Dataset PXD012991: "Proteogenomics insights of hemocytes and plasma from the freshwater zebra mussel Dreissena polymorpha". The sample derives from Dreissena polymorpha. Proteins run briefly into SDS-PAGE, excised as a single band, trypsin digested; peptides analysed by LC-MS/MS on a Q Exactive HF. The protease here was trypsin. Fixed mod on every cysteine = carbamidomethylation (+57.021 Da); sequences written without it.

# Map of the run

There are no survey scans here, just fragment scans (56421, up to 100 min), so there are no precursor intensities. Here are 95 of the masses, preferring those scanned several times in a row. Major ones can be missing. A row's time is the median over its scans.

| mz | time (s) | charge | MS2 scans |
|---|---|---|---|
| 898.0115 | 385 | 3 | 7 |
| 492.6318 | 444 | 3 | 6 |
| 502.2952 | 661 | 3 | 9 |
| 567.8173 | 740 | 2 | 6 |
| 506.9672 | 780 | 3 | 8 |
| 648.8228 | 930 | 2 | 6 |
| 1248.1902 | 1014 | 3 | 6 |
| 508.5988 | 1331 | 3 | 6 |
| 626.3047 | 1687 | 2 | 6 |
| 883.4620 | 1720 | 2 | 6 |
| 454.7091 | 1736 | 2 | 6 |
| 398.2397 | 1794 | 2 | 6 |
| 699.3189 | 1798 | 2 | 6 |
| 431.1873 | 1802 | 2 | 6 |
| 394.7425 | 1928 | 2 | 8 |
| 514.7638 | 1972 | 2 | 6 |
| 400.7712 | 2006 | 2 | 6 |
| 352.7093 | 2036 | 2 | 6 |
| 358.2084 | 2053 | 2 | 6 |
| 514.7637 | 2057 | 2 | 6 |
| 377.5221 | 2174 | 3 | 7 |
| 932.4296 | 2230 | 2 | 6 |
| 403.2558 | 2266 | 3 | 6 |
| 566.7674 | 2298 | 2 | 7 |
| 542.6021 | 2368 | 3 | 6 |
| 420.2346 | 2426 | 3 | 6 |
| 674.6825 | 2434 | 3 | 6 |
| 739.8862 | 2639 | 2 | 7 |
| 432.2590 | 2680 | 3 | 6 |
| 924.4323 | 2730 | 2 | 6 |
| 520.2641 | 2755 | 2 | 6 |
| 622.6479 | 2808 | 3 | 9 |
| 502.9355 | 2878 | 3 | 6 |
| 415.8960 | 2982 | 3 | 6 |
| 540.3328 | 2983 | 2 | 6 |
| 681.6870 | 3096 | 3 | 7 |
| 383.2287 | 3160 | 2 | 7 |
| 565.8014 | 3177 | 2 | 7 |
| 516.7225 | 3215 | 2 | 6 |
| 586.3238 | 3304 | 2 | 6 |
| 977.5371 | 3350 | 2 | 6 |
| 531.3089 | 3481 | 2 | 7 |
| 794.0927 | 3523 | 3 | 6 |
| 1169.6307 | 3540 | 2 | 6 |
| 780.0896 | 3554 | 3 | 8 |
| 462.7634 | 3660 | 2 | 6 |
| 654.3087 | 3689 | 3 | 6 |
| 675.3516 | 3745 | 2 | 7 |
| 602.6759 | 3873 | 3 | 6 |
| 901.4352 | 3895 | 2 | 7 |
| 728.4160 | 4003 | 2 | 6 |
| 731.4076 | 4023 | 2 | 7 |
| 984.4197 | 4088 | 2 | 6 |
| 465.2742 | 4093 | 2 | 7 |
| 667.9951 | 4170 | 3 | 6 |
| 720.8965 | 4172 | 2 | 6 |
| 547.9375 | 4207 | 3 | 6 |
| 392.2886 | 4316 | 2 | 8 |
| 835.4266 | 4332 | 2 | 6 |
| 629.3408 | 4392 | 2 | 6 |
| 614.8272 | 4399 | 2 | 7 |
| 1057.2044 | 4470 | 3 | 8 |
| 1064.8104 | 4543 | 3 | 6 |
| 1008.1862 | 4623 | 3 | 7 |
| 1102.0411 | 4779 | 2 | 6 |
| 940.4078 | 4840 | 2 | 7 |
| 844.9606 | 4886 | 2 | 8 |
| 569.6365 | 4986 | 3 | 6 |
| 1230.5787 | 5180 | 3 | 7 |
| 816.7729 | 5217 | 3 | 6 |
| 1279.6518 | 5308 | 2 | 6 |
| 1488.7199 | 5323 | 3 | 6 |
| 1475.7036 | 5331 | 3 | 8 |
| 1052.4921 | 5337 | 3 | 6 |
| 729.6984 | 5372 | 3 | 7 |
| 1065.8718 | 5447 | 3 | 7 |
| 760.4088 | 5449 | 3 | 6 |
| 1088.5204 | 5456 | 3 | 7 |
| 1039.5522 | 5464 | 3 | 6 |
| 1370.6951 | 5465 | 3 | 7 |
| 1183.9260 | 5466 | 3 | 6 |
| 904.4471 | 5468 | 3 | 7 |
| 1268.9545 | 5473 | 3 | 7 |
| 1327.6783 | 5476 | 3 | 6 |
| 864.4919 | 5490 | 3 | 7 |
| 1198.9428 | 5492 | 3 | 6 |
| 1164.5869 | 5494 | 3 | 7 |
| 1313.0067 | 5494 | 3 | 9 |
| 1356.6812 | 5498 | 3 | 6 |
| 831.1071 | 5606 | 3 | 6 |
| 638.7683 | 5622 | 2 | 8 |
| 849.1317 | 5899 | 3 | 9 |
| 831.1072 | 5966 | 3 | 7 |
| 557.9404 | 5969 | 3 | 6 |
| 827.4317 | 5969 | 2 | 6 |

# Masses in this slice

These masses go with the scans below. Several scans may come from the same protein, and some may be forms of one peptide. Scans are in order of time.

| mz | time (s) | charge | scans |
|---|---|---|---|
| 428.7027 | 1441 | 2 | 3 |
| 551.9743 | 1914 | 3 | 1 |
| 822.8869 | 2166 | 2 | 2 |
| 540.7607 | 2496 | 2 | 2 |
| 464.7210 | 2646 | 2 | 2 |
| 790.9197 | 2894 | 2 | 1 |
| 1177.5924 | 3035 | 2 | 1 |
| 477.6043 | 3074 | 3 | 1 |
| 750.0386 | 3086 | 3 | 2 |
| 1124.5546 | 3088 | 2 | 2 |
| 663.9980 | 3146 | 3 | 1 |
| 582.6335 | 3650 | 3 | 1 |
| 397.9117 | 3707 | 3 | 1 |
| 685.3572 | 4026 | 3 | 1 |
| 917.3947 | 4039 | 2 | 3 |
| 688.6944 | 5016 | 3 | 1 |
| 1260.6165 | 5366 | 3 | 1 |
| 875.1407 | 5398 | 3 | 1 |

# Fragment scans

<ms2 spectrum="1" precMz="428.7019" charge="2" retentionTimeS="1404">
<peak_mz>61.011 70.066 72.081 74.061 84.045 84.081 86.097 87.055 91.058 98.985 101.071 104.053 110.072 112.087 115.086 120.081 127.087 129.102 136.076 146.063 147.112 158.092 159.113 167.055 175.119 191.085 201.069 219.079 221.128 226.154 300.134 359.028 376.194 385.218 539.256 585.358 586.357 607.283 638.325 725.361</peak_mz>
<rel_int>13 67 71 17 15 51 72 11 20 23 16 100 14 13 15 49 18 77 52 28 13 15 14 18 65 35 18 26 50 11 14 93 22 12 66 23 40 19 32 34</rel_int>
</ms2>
Best candidate: MSVYSNR
Assignment confidence: 99%
Also possible: nothing close
From: EGF-like domain-containing protein (DPMN_134243, A0A9D4FZI2)
Peak labels:
y1: 175.119
y3: 376.194
y4: 539.256
y5: 638.325
y6: 725.361
b2: 219.079
y1-NH3: 158.092
b2-H2O: 201.069
b3-H2O: 300.134
a2: 191.085
Imm-V: 72.081
Imm-N: 87.055
Imm-M: 104.053
Imm-R-NH3: 112.087
Imm-Y: 136.076

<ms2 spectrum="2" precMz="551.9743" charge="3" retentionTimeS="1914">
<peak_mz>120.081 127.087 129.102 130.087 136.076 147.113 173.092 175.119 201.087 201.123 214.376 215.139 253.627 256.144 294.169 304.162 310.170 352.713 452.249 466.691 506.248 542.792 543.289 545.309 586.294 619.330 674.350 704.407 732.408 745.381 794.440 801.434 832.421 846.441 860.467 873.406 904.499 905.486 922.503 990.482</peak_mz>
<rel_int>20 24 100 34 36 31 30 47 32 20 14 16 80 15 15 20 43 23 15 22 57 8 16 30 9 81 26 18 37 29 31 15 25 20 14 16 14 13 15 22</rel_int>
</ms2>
Best candidate: unknown

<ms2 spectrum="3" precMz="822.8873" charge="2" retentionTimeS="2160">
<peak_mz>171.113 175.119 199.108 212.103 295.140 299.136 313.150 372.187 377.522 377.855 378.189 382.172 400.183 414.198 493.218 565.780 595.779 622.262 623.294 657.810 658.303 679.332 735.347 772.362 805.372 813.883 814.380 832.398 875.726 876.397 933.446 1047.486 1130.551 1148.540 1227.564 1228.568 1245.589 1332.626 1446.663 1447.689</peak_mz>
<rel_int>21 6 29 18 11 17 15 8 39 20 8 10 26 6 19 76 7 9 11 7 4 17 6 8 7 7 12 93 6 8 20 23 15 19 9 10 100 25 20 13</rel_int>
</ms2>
Best candidate: TPNSPTNTPLECASR
Assignment confidence: 99%
Also possible: nothing close
From: WSC domain-containing protein (DPMN_146492, A0A9D4FAE9)
Peak labels:
y1: 175.119
y4: 493.218
y5: 622.262
y6: 735.347
y7: 832.398
y8: 933.446
y9: 1047.486
y10: 1148.540
y11: 1245.589
y11++: 623.294
y12: 1332.626
y13: 1446.663
y14++: 772.362
b2: 199.108
b3: 313.150
b4: 400.183
y11-NH3: 1228.568
y12-H2O++: 657.810
y12-NH3++: 658.303
b3-H2O: 295.140
b4-H2O: 382.172
a2: 171.113
a4: 372.187
prec-H2O++: 813.883
internal PN: 212.103
internal PNS: 299.136
internal PTNT: 414.198
prec-H2O++ isotope: 814.380

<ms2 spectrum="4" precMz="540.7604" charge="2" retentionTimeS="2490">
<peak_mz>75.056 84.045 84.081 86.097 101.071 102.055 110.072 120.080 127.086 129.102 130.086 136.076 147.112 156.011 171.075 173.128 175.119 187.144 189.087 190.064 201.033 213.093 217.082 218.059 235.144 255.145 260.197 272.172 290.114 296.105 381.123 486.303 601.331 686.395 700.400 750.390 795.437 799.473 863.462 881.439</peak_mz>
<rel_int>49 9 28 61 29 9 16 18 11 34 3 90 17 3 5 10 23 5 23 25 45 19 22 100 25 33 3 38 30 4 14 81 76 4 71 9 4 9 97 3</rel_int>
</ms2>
Best candidate: GCYVDTIPR
Assignment confidence: 99%
Also possible: nothing close
From: WSC domain-containing protein (DPMN_146492, A0A9D4FAE9)
Peak labels:
y1: 175.119
y2: 272.172
y4: 486.303
y5: 601.331
y6: 700.400
y7: 863.462
b2: 218.059
b3: 381.123
y2-NH3: 255.145
y4-NH3++: 235.144
a2: 190.064
internal DT-CO: 189.087
internal DT: 217.082
Imm-L/I: 86.097
Imm-Y: 136.076

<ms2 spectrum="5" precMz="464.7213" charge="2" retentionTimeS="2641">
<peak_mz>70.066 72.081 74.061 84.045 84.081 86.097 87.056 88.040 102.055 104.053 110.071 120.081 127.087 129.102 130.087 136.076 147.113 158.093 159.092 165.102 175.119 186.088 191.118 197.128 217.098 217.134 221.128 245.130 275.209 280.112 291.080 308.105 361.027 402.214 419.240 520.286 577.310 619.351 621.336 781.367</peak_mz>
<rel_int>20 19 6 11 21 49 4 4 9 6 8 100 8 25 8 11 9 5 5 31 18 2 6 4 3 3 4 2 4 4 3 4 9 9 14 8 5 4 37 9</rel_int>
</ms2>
Best candidate: FCTTPFR
Assignment confidence: 99%
Also possible: nothing close
From: EGF-like domain-containing protein (DPMN_134243, A0A9D4FZI2)
Peak labels:
y1: 175.119
y3: 419.240
y4: 520.286
y5: 621.336
y6: 781.367
b2: 308.105
y1-NH3: 158.093
y3-NH3: 402.214
a2: 280.112
internal PF-CO: 217.134
internal PF: 245.130
Imm-P: 70.066
Imm-T: 74.061
Imm-F: 120.081

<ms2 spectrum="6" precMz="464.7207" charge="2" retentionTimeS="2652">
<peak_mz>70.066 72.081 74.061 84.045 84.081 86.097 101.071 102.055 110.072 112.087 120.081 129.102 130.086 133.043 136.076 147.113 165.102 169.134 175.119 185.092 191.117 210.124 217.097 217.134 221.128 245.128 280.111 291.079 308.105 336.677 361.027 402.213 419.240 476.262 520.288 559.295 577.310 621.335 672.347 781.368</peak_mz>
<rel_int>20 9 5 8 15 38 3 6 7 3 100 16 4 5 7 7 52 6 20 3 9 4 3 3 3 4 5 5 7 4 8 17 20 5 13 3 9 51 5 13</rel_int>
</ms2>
The same precursor as scan 5 and at about the same time. Recurring here: scan 5's b2, y1, y3, y4, y5 and y6.
Best candidate: FCTTPFR
Assignment confidence: 99%
Also possible: nothing close
From: EGF-like domain-containing protein (DPMN_134243, A0A9D4FZI2)
Peak labels:
y1: 175.119
y3: 419.240
y4: 520.288
y5: 621.335
y6: 781.368
b2: 308.105
y3-NH3: 402.213
a2: 280.111
internal PF-CO: 217.134
internal PF: 245.128
Imm-P: 70.066
Imm-T: 74.061
Imm-R-NH3: 112.087
Imm-F: 120.081
Imm-C(cam): 133.043

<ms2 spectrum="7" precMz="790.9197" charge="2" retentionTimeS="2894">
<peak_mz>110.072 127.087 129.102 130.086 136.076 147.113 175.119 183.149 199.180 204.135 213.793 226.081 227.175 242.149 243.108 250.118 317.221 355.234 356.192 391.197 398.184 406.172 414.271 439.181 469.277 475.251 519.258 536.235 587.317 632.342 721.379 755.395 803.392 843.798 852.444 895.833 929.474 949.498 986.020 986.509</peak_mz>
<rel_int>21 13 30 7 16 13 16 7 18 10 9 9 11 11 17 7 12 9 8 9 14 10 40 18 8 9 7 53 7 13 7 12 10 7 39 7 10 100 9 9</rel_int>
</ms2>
Best candidate: LLQNYPPPEDPAVK
Assignment confidence: 99%
Also possible: nothing close
From: AP-2 complex subunit alpha (DPMN_008037, A0A9D4MXL7)
Peak labels:
y1: 147.113
y3: 317.221
y4: 414.271
y7: 755.395
y8: 852.444
y9: 949.498
y9++: 475.251
b2: 227.175
b3: 355.234
b4: 469.277
b5: 632.342
y1-H2O: 129.102
y1-NH3: 130.086
a2: 199.180
internal LQ: 242.149
internal QN: 243.108
internal LQN: 356.192
internal QNY: 406.172
internal PPED: 439.181
internal LQNY: 519.258
internal PPPED: 536.235
Imm-Y: 136.076

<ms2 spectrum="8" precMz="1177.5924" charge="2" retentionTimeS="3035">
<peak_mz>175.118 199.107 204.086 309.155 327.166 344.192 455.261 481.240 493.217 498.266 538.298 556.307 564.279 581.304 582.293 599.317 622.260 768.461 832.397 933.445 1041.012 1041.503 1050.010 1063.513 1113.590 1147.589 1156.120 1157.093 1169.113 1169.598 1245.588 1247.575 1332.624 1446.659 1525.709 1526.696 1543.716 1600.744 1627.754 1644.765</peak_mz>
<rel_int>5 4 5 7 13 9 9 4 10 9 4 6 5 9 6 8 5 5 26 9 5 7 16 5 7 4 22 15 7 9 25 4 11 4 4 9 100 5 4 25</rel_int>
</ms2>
Against scan 3, the neutral mass is about 709.41 Da heavier. Recurring here: scan 3's y1, y4, y5, y7, y8, y11, y12 and y13.
Best candidate: [Carbamyl]-VLPTQKTPNSPTNTPLECASR
Assignment confidence: 75%
Also possible: VLPTQK[Carbamyl]TPNSPTNTPLECASR (15%); none of these (10%)
From: WSC domain-containing protein (DPMN_146492, A0A9D4FAE9)
Peak labels, assuming the first:
y1: 175.118
y4: 493.217
y5: 622.260
y7: 832.397
y8: 933.445
y11: 1245.588
y12: 1332.624
y13: 1446.659
y14: 1543.716
y15: 1644.765
y19++: 1050.010
y14-H2O: 1525.709
y14-NH3: 1526.696
y19-H2O++: 1041.012
y19-NH3++: 1041.503
internal PT: 199.107
internal PTQ-H2O: 309.155
internal PTQ: 327.166
internal PTQK: 455.261
internal PTQKT: 556.307

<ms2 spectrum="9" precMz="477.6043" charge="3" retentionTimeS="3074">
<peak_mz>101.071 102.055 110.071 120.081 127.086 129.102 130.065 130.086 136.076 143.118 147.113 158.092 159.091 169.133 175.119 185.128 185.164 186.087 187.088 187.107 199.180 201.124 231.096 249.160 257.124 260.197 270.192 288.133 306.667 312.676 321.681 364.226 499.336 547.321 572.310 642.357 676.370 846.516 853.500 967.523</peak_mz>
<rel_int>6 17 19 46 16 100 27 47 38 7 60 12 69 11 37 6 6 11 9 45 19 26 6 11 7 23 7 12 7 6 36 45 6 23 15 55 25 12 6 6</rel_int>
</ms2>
Best candidate: LRKEDIETWLK
Assignment confidence: 99%
Also possible: nothing close
From: Uncharacterized protein (DPMN_106691, A0A9D4QJ81)
Peak labels:
y1: 147.113
y2: 260.197
y4: 547.321
y5: 676.370
b2: 270.192
b5: 642.357
b5++: 321.681
y1-H2O: 129.102
y1-NH3: 130.086
y9-H2O++: 572.310
b2-NH3++: 127.086
b5-H2O++: 312.676
b8-H2O: 967.523
internal ET: 231.096
internal TW: 288.133
Imm-E: 102.055
Imm-W: 159.091

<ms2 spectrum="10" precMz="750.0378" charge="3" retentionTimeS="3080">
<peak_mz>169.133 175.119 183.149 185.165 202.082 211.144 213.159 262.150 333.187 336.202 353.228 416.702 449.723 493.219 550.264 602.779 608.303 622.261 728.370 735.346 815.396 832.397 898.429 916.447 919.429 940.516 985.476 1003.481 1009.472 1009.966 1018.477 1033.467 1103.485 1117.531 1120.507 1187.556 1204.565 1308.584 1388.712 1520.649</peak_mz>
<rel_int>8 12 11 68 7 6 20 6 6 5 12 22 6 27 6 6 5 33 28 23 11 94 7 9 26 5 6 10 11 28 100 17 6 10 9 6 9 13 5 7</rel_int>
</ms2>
Best candidate: VLPVRYPDSTSNSPLECASR
Assignment confidence: 99%
Also possible: nothing close
From: WSC domain-containing protein (DPMN_146492, A0A9D4FAE9)
Peak labels:
y1: 175.119
y2: 262.150
y3: 333.187
y4: 493.219
y5: 622.261
y6: 735.346
y7: 832.397
y7++: 416.702
y8: 919.429
y9: 1033.467
y10: 1120.507
y12: 1308.584
y14: 1520.649
y18++: 1018.477
b2: 213.159
b8: 940.516
y10-NH3: 1103.485
y18-H2O++: 1009.472
y18-NH3++: 1009.966
b18-NH3++: 985.476
a2: 185.165
internal LP-CO: 183.149
internal SN: 202.082
internal LP: 211.144
internal PVR: 353.228
internal PVRYPD: 728.370

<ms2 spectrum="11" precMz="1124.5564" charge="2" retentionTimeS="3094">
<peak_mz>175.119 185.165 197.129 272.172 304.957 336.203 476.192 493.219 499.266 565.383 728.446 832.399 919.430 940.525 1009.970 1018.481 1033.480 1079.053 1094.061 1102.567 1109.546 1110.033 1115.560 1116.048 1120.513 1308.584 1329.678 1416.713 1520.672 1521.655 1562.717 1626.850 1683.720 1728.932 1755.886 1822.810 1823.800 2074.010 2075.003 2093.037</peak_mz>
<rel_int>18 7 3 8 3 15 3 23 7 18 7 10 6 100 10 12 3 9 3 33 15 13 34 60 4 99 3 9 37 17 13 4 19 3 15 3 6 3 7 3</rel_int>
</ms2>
Same neutral mass as scan 10, in a different charge state and at about the same time. Shared peaks include that scan's y4, y7, y8, y9, y10, y12, y14 and y18++.
Best candidate: VLPVRYPDSTSNSPLECASR
Assignment confidence: 99%
Also possible: nothing close
From: WSC domain-containing protein (DPMN_146492, A0A9D4FAE9)
Peak labels:
y1: 175.119
y4: 493.219
y7: 832.399
y8: 919.430
y9: 1033.480
y10: 1120.513
y12: 1308.584
y14: 1520.672
y15: 1683.720
y18++: 1018.481
b5: 565.383
b6: 728.446
b8: 940.525
b12: 1329.678
b13: 1416.713
b15: 1626.850
b16: 1755.886
b19: 2074.010
y4-NH3: 476.192
y16-NH3: 1822.810
y18-NH3++: 1009.970
a2: 185.165
prec-H2O++: 1115.560
prec-NH3++: 1116.048
internal PV: 197.129
y16-NH3 isotope: 1823.800
b19 isotope: 2075.003

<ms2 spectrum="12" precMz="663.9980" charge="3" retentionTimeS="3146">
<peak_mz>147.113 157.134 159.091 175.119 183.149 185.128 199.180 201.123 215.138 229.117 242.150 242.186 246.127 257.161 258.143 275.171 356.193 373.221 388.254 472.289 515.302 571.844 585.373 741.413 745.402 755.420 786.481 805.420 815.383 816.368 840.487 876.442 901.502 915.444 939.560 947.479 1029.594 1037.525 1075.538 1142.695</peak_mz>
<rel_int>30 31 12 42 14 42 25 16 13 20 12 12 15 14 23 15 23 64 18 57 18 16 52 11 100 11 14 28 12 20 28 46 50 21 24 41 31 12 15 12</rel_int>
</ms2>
Best candidate: IDTNKDEVQAMCIVPTR
Assignment confidence: 99%
Also possible: nothing close
From: RNA helicase (DPMN_150876, A0A9D4J6E5)
Peak labels:
y1: 175.119
y3: 373.221
y4: 472.289
y5: 585.373
y6: 745.402
y7: 876.442
y8: 947.479
y9: 1075.538
b2: 229.117
b7: 816.368
b8: 915.444
y3-NH3: 356.193
a2: 201.123

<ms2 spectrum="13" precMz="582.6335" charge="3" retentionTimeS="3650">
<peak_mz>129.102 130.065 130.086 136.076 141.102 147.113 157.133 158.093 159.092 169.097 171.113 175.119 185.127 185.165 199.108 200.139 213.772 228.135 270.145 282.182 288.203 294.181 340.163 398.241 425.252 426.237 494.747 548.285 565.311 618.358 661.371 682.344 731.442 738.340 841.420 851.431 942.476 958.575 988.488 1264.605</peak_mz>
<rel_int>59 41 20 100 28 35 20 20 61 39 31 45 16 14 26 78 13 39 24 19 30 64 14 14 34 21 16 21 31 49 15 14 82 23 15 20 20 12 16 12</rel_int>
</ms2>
Best candidate: TPALVFEHINNTDFK
Assignment confidence: 99%
Also possible: nothing close
From: non-specific serine/threonine protein kinase (DPMN_178067, A0A9D4EDE0)
Peak labels:
y1: 147.113
y2: 294.181
y6: 738.340
y7: 851.431
y8: 988.488
y8++: 494.747
y10: 1264.605
y11++: 682.344
b2: 199.108
b3: 270.145
y1-H2O: 129.102
y1-NH3: 130.086
a2: 171.113
internal PAL: 282.182

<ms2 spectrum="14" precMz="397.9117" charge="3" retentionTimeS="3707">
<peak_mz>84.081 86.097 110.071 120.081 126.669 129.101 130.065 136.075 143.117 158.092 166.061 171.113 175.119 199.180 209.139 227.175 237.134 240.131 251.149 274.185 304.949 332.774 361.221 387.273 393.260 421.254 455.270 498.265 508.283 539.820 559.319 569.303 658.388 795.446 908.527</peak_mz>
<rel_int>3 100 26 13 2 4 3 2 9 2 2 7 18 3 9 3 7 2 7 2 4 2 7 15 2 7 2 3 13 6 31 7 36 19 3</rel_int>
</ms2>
Best candidate: LGLLHVGDIVR
Assignment confidence: 99%
Also possible: nothing close
From: MAGUK p55 subfamily member 6 (DPMN_188055, A0A9D4DQ46)
Peak labels:
y1: 175.119
y2: 274.185
y3: 387.273
y5: 559.319
y6: 658.388
y7: 795.446
y8: 908.527
y10++: 539.820
b2: 171.113
y1-NH3: 158.092
a2: 143.117
internal LL-CO: 199.180
internal HV-CO: 209.139
internal LL: 227.175
internal HV: 237.134
internal LH: 251.149
internal GLLH: 421.254
Imm-L/I: 86.097
Imm-H: 110.071

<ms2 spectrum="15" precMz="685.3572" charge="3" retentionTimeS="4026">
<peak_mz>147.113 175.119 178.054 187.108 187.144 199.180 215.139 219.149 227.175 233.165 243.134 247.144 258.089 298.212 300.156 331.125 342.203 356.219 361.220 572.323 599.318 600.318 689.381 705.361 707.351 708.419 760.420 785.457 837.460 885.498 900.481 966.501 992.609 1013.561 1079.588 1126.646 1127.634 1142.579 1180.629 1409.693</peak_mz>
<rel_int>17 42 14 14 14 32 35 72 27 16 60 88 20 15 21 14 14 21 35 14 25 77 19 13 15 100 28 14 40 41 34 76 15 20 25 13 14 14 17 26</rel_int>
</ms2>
Best candidate: VFIADVGGDTIEEPHISVR
Assignment confidence: 99%
Also possible: nothing close
From: Ubiquitin carboxyl-terminal hydrolase 47 (DPMN_054623, A0A9D4HRF3)
Peak labels:
y1: 175.119
y3: 361.220
y6: 708.419
y7: 837.460
y8: 966.501
y9: 1079.588
y10: 1180.629
y13: 1409.693
y13++: 705.361
b2: 247.144
a2: 219.149
internal SV: 187.108
internal TI-CO: 187.144
internal TI: 215.139
internal IE: 243.134
internal IAD: 300.156
internal GGDT: 331.125

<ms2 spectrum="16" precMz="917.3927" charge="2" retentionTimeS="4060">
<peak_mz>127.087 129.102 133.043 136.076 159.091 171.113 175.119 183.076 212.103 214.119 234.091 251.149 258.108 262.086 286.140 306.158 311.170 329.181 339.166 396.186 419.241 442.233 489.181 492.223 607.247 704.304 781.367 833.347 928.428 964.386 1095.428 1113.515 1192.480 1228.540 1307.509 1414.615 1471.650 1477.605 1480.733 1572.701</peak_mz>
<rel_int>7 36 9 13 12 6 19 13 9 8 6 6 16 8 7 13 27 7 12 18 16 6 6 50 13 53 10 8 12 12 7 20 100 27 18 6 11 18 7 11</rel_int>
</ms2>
Compared with scan 5, the neutral mass is about 905.34 Da heavier. Recurring here: that scan's y1, y3 and y6.
Best candidate: CTTGWDGQFCTTPFR
Assignment confidence: 99%
Also possible: nothing close
From: EGF-like domain-containing protein (DPMN_134243, A0A9D4FZI2)
Peak labels:
y1: 175.119
y3: 419.241
y6: 781.367
y7: 928.428
y9: 1113.515
y10: 1228.540
y11: 1414.615
y12: 1471.650
y13: 1572.701
b2: 262.086
a1: 133.043
a2: 234.091
Imm-W: 159.091

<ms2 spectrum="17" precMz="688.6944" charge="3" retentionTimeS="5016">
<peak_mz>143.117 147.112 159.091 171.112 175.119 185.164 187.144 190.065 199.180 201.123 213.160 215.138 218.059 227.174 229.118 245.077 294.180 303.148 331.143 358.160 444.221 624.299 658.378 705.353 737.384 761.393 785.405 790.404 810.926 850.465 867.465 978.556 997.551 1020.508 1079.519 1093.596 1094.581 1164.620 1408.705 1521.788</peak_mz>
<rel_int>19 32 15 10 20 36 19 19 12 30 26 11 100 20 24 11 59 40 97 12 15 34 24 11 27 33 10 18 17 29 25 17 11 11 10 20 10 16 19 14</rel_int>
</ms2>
Best candidate: CGILVLDEADKLLSQDFK
Assignment confidence: 99%
Also possible: nothing close
From: RNA helicase (DPMN_150876, A0A9D4J6E5)
Peak labels:
y1: 147.112
y2: 294.180
y5: 624.299
y6: 737.384
y7: 850.465
y8: 978.556
y9: 1093.596
y10: 1164.620
y12: 1408.705
y13: 1521.788
y13++: 761.393
y14++: 810.926
y15++: 867.465
b2: 218.059
b3: 331.143
b4: 444.221
a2: 190.065
a3: 303.148
internal GI-CO: 143.117
internal GI: 171.112
internal LV-CO: 185.164
internal IL-CO: 199.180
internal LS: 201.123
internal LV: 213.160
internal IL: 227.174
internal LD: 229.118
internal DE: 245.077
internal LDE: 358.160

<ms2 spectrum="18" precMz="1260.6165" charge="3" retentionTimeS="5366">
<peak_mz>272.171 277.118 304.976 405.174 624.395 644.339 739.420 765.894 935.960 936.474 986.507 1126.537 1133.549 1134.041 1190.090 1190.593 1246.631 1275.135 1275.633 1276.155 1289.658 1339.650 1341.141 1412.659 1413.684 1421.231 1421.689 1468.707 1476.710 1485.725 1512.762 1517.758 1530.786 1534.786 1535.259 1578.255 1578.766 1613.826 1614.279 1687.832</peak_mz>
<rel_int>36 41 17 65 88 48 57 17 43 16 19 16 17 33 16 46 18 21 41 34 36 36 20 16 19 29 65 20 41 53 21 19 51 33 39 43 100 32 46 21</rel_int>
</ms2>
Best candidate: FEQFASVQ[Deamidated]YEGIIYMTPQDFLESVTDDVPRPR isolated at M+1
Assignment confidence: 85%
Also possible: none of these (15%)
From: Uncharacterized protein (DPMN_106691, A0A9D4QJ81)
Peak labels:
y2: 272.171
y5: 624.395
y6: 739.420
y13: 1530.786
y13++: 765.894
y16++: 935.960
y17++: 986.507
y19++: 1133.549
y20++: 1190.090
y21++: 1246.631
y22++: 1275.135
y23++: 1339.650
y25++: 1485.725
y26++: 1535.259
y27++: 1578.766
y28++: 1614.279
y29++: 1687.832
b2: 277.118
b3: 405.174
y13-H2O: 1512.762
y24-NH3++: 1412.659
y25-H2O++: 1476.710
y19++ isotope: 1134.041
y20++ isotope: 1190.593
y22++ isotope: 1275.633

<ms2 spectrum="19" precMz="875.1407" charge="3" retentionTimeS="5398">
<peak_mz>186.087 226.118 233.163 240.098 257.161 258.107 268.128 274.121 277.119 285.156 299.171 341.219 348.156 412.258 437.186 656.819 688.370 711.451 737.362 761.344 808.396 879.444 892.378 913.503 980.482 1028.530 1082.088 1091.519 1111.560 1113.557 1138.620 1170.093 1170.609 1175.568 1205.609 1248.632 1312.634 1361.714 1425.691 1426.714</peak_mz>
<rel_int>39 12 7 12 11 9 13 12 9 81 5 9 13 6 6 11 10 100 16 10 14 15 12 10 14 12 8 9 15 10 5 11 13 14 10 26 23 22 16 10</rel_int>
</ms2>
Best candidate: NAVLFEAINLIIHM[Oxidation]DSDPNLLVR
Assignment confidence: 90%
Also possible: nothing close
From: AP-2 complex subunit alpha (DPMN_008037, A0A9D4MXL7)
Peak labels:
y6: 711.451
y8: 913.503
y9: 1028.530
y10: 1175.568
y11: 1312.634
y11++: 656.819
b2: 186.087
b3: 285.156
y11-CH4SO: 1248.632
y12-CH4SO: 1361.714
b3-NH3: 268.128
a3: 257.161
internal FE: 277.119
internal AIN: 299.171
internal INL: 341.219
internal FEA: 348.156
internal AINL: 412.258

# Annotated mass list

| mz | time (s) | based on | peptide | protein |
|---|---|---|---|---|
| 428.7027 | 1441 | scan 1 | MSVYSNR | EGF-like domain-containing protein (A0A9D4FZI2) |
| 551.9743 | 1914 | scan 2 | unlabelled | - |
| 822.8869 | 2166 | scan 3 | TPNSPTNTPLECASR | WSC domain-containing protein (A0A9D4FAE9) |
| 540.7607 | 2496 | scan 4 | GCYVDTIPR | WSC domain-containing protein (A0A9D4FAE9) |
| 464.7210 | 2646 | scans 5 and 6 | FCTTPFR | EGF-like domain-containing protein (A0A9D4FZI2) |
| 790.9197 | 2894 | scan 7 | LLQNYPPPEDPAVK | AP-2 complex subunit alpha (A0A9D4MXL7) |
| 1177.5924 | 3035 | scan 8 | [Carbamyl]-VLPTQKTPNSPTNTPLECASR (site uncertain) | WSC domain-containing protein (A0A9D4FAE9) |
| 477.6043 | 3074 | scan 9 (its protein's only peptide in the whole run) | LRKEDIETWLK | Uncharacterized protein (A0A9D4QJ81) (rests on one peptide) |
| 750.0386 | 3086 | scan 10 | VLPVRYPDSTSNSPLECASR | WSC domain-containing protein (A0A9D4FAE9) |
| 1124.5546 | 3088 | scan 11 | VLPVRYPDSTSNSPLECASR | WSC domain-containing protein (A0A9D4FAE9) |
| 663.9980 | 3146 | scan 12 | IDTNKDEVQAMCIVPTR | RNA helicase (A0A9D4J6E5) |
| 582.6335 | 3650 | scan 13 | TPALVFEHINNTDFK | non-specific serine/threonine protein kinase (A0A9D4EDE0) |
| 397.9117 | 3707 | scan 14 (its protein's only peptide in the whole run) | LGLLHVGDIVR | MAGUK p55 subfamily member 6 (A0A9D4DQ46) (rests on one peptide) |
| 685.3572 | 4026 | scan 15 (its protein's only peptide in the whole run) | VFIADVGGDTIEEPHISVR | Ubiquitin carboxyl-terminal hydrolase 47 (A0A9D4HRF3) (rests on one peptide) |
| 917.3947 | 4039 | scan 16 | CTTGWDGQFCTTPFR | EGF-like domain-containing protein (A0A9D4FZI2) |
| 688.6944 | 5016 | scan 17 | CGILVLDEADKLLSQDFK | RNA helicase (A0A9D4J6E5) |
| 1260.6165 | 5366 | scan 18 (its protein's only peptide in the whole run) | FEQFASVQ[Deamidated]YEGIIYMTPQDFLESVTDDVPRPR isolated at M+1 | Uncharacterized protein (A0A9D4QJ81) (rests on one peptide) |
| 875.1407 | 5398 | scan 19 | NAVLFEAINLIIHM[Oxidation]DSDPNLLVR | AP-2 complex subunit alpha (A0A9D4MXL7) |

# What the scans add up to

- Scans 1, 5, 6 and 16: 3 peptides of EGF-like domain-containing protein (DPMN_134243, A0A9D4FZI2). These scans cover residues 51-65 and 145-151 of its 171 residues.
- Scans 3, 4, 8, 10 and 11: 4 peptides of WSC domain-containing protein (DPMN_146492, A0A9D4FAE9). These scans cover residues 69-88 and 149-178 of its 232 residues.
- Scans 7 and 19: 2 peptides of AP-2 complex subunit alpha (DPMN_008037, A0A9D4MXL7). These scans cover residues 263-276 and 306-328 of its 903 residues.
- Scans 9 and 18: 2 peptides of Uncharacterized protein (DPMN_106691, A0A9D4QJ81). These scans cover residues 106-137 and 143-153 of its 188 residues.
- Scans 12 and 17: 2 peptides of RNA helicase (DPMN_150876, A0A9D4J6E5). These scans cover residues 114-130 and 195-212 of its 446 residues.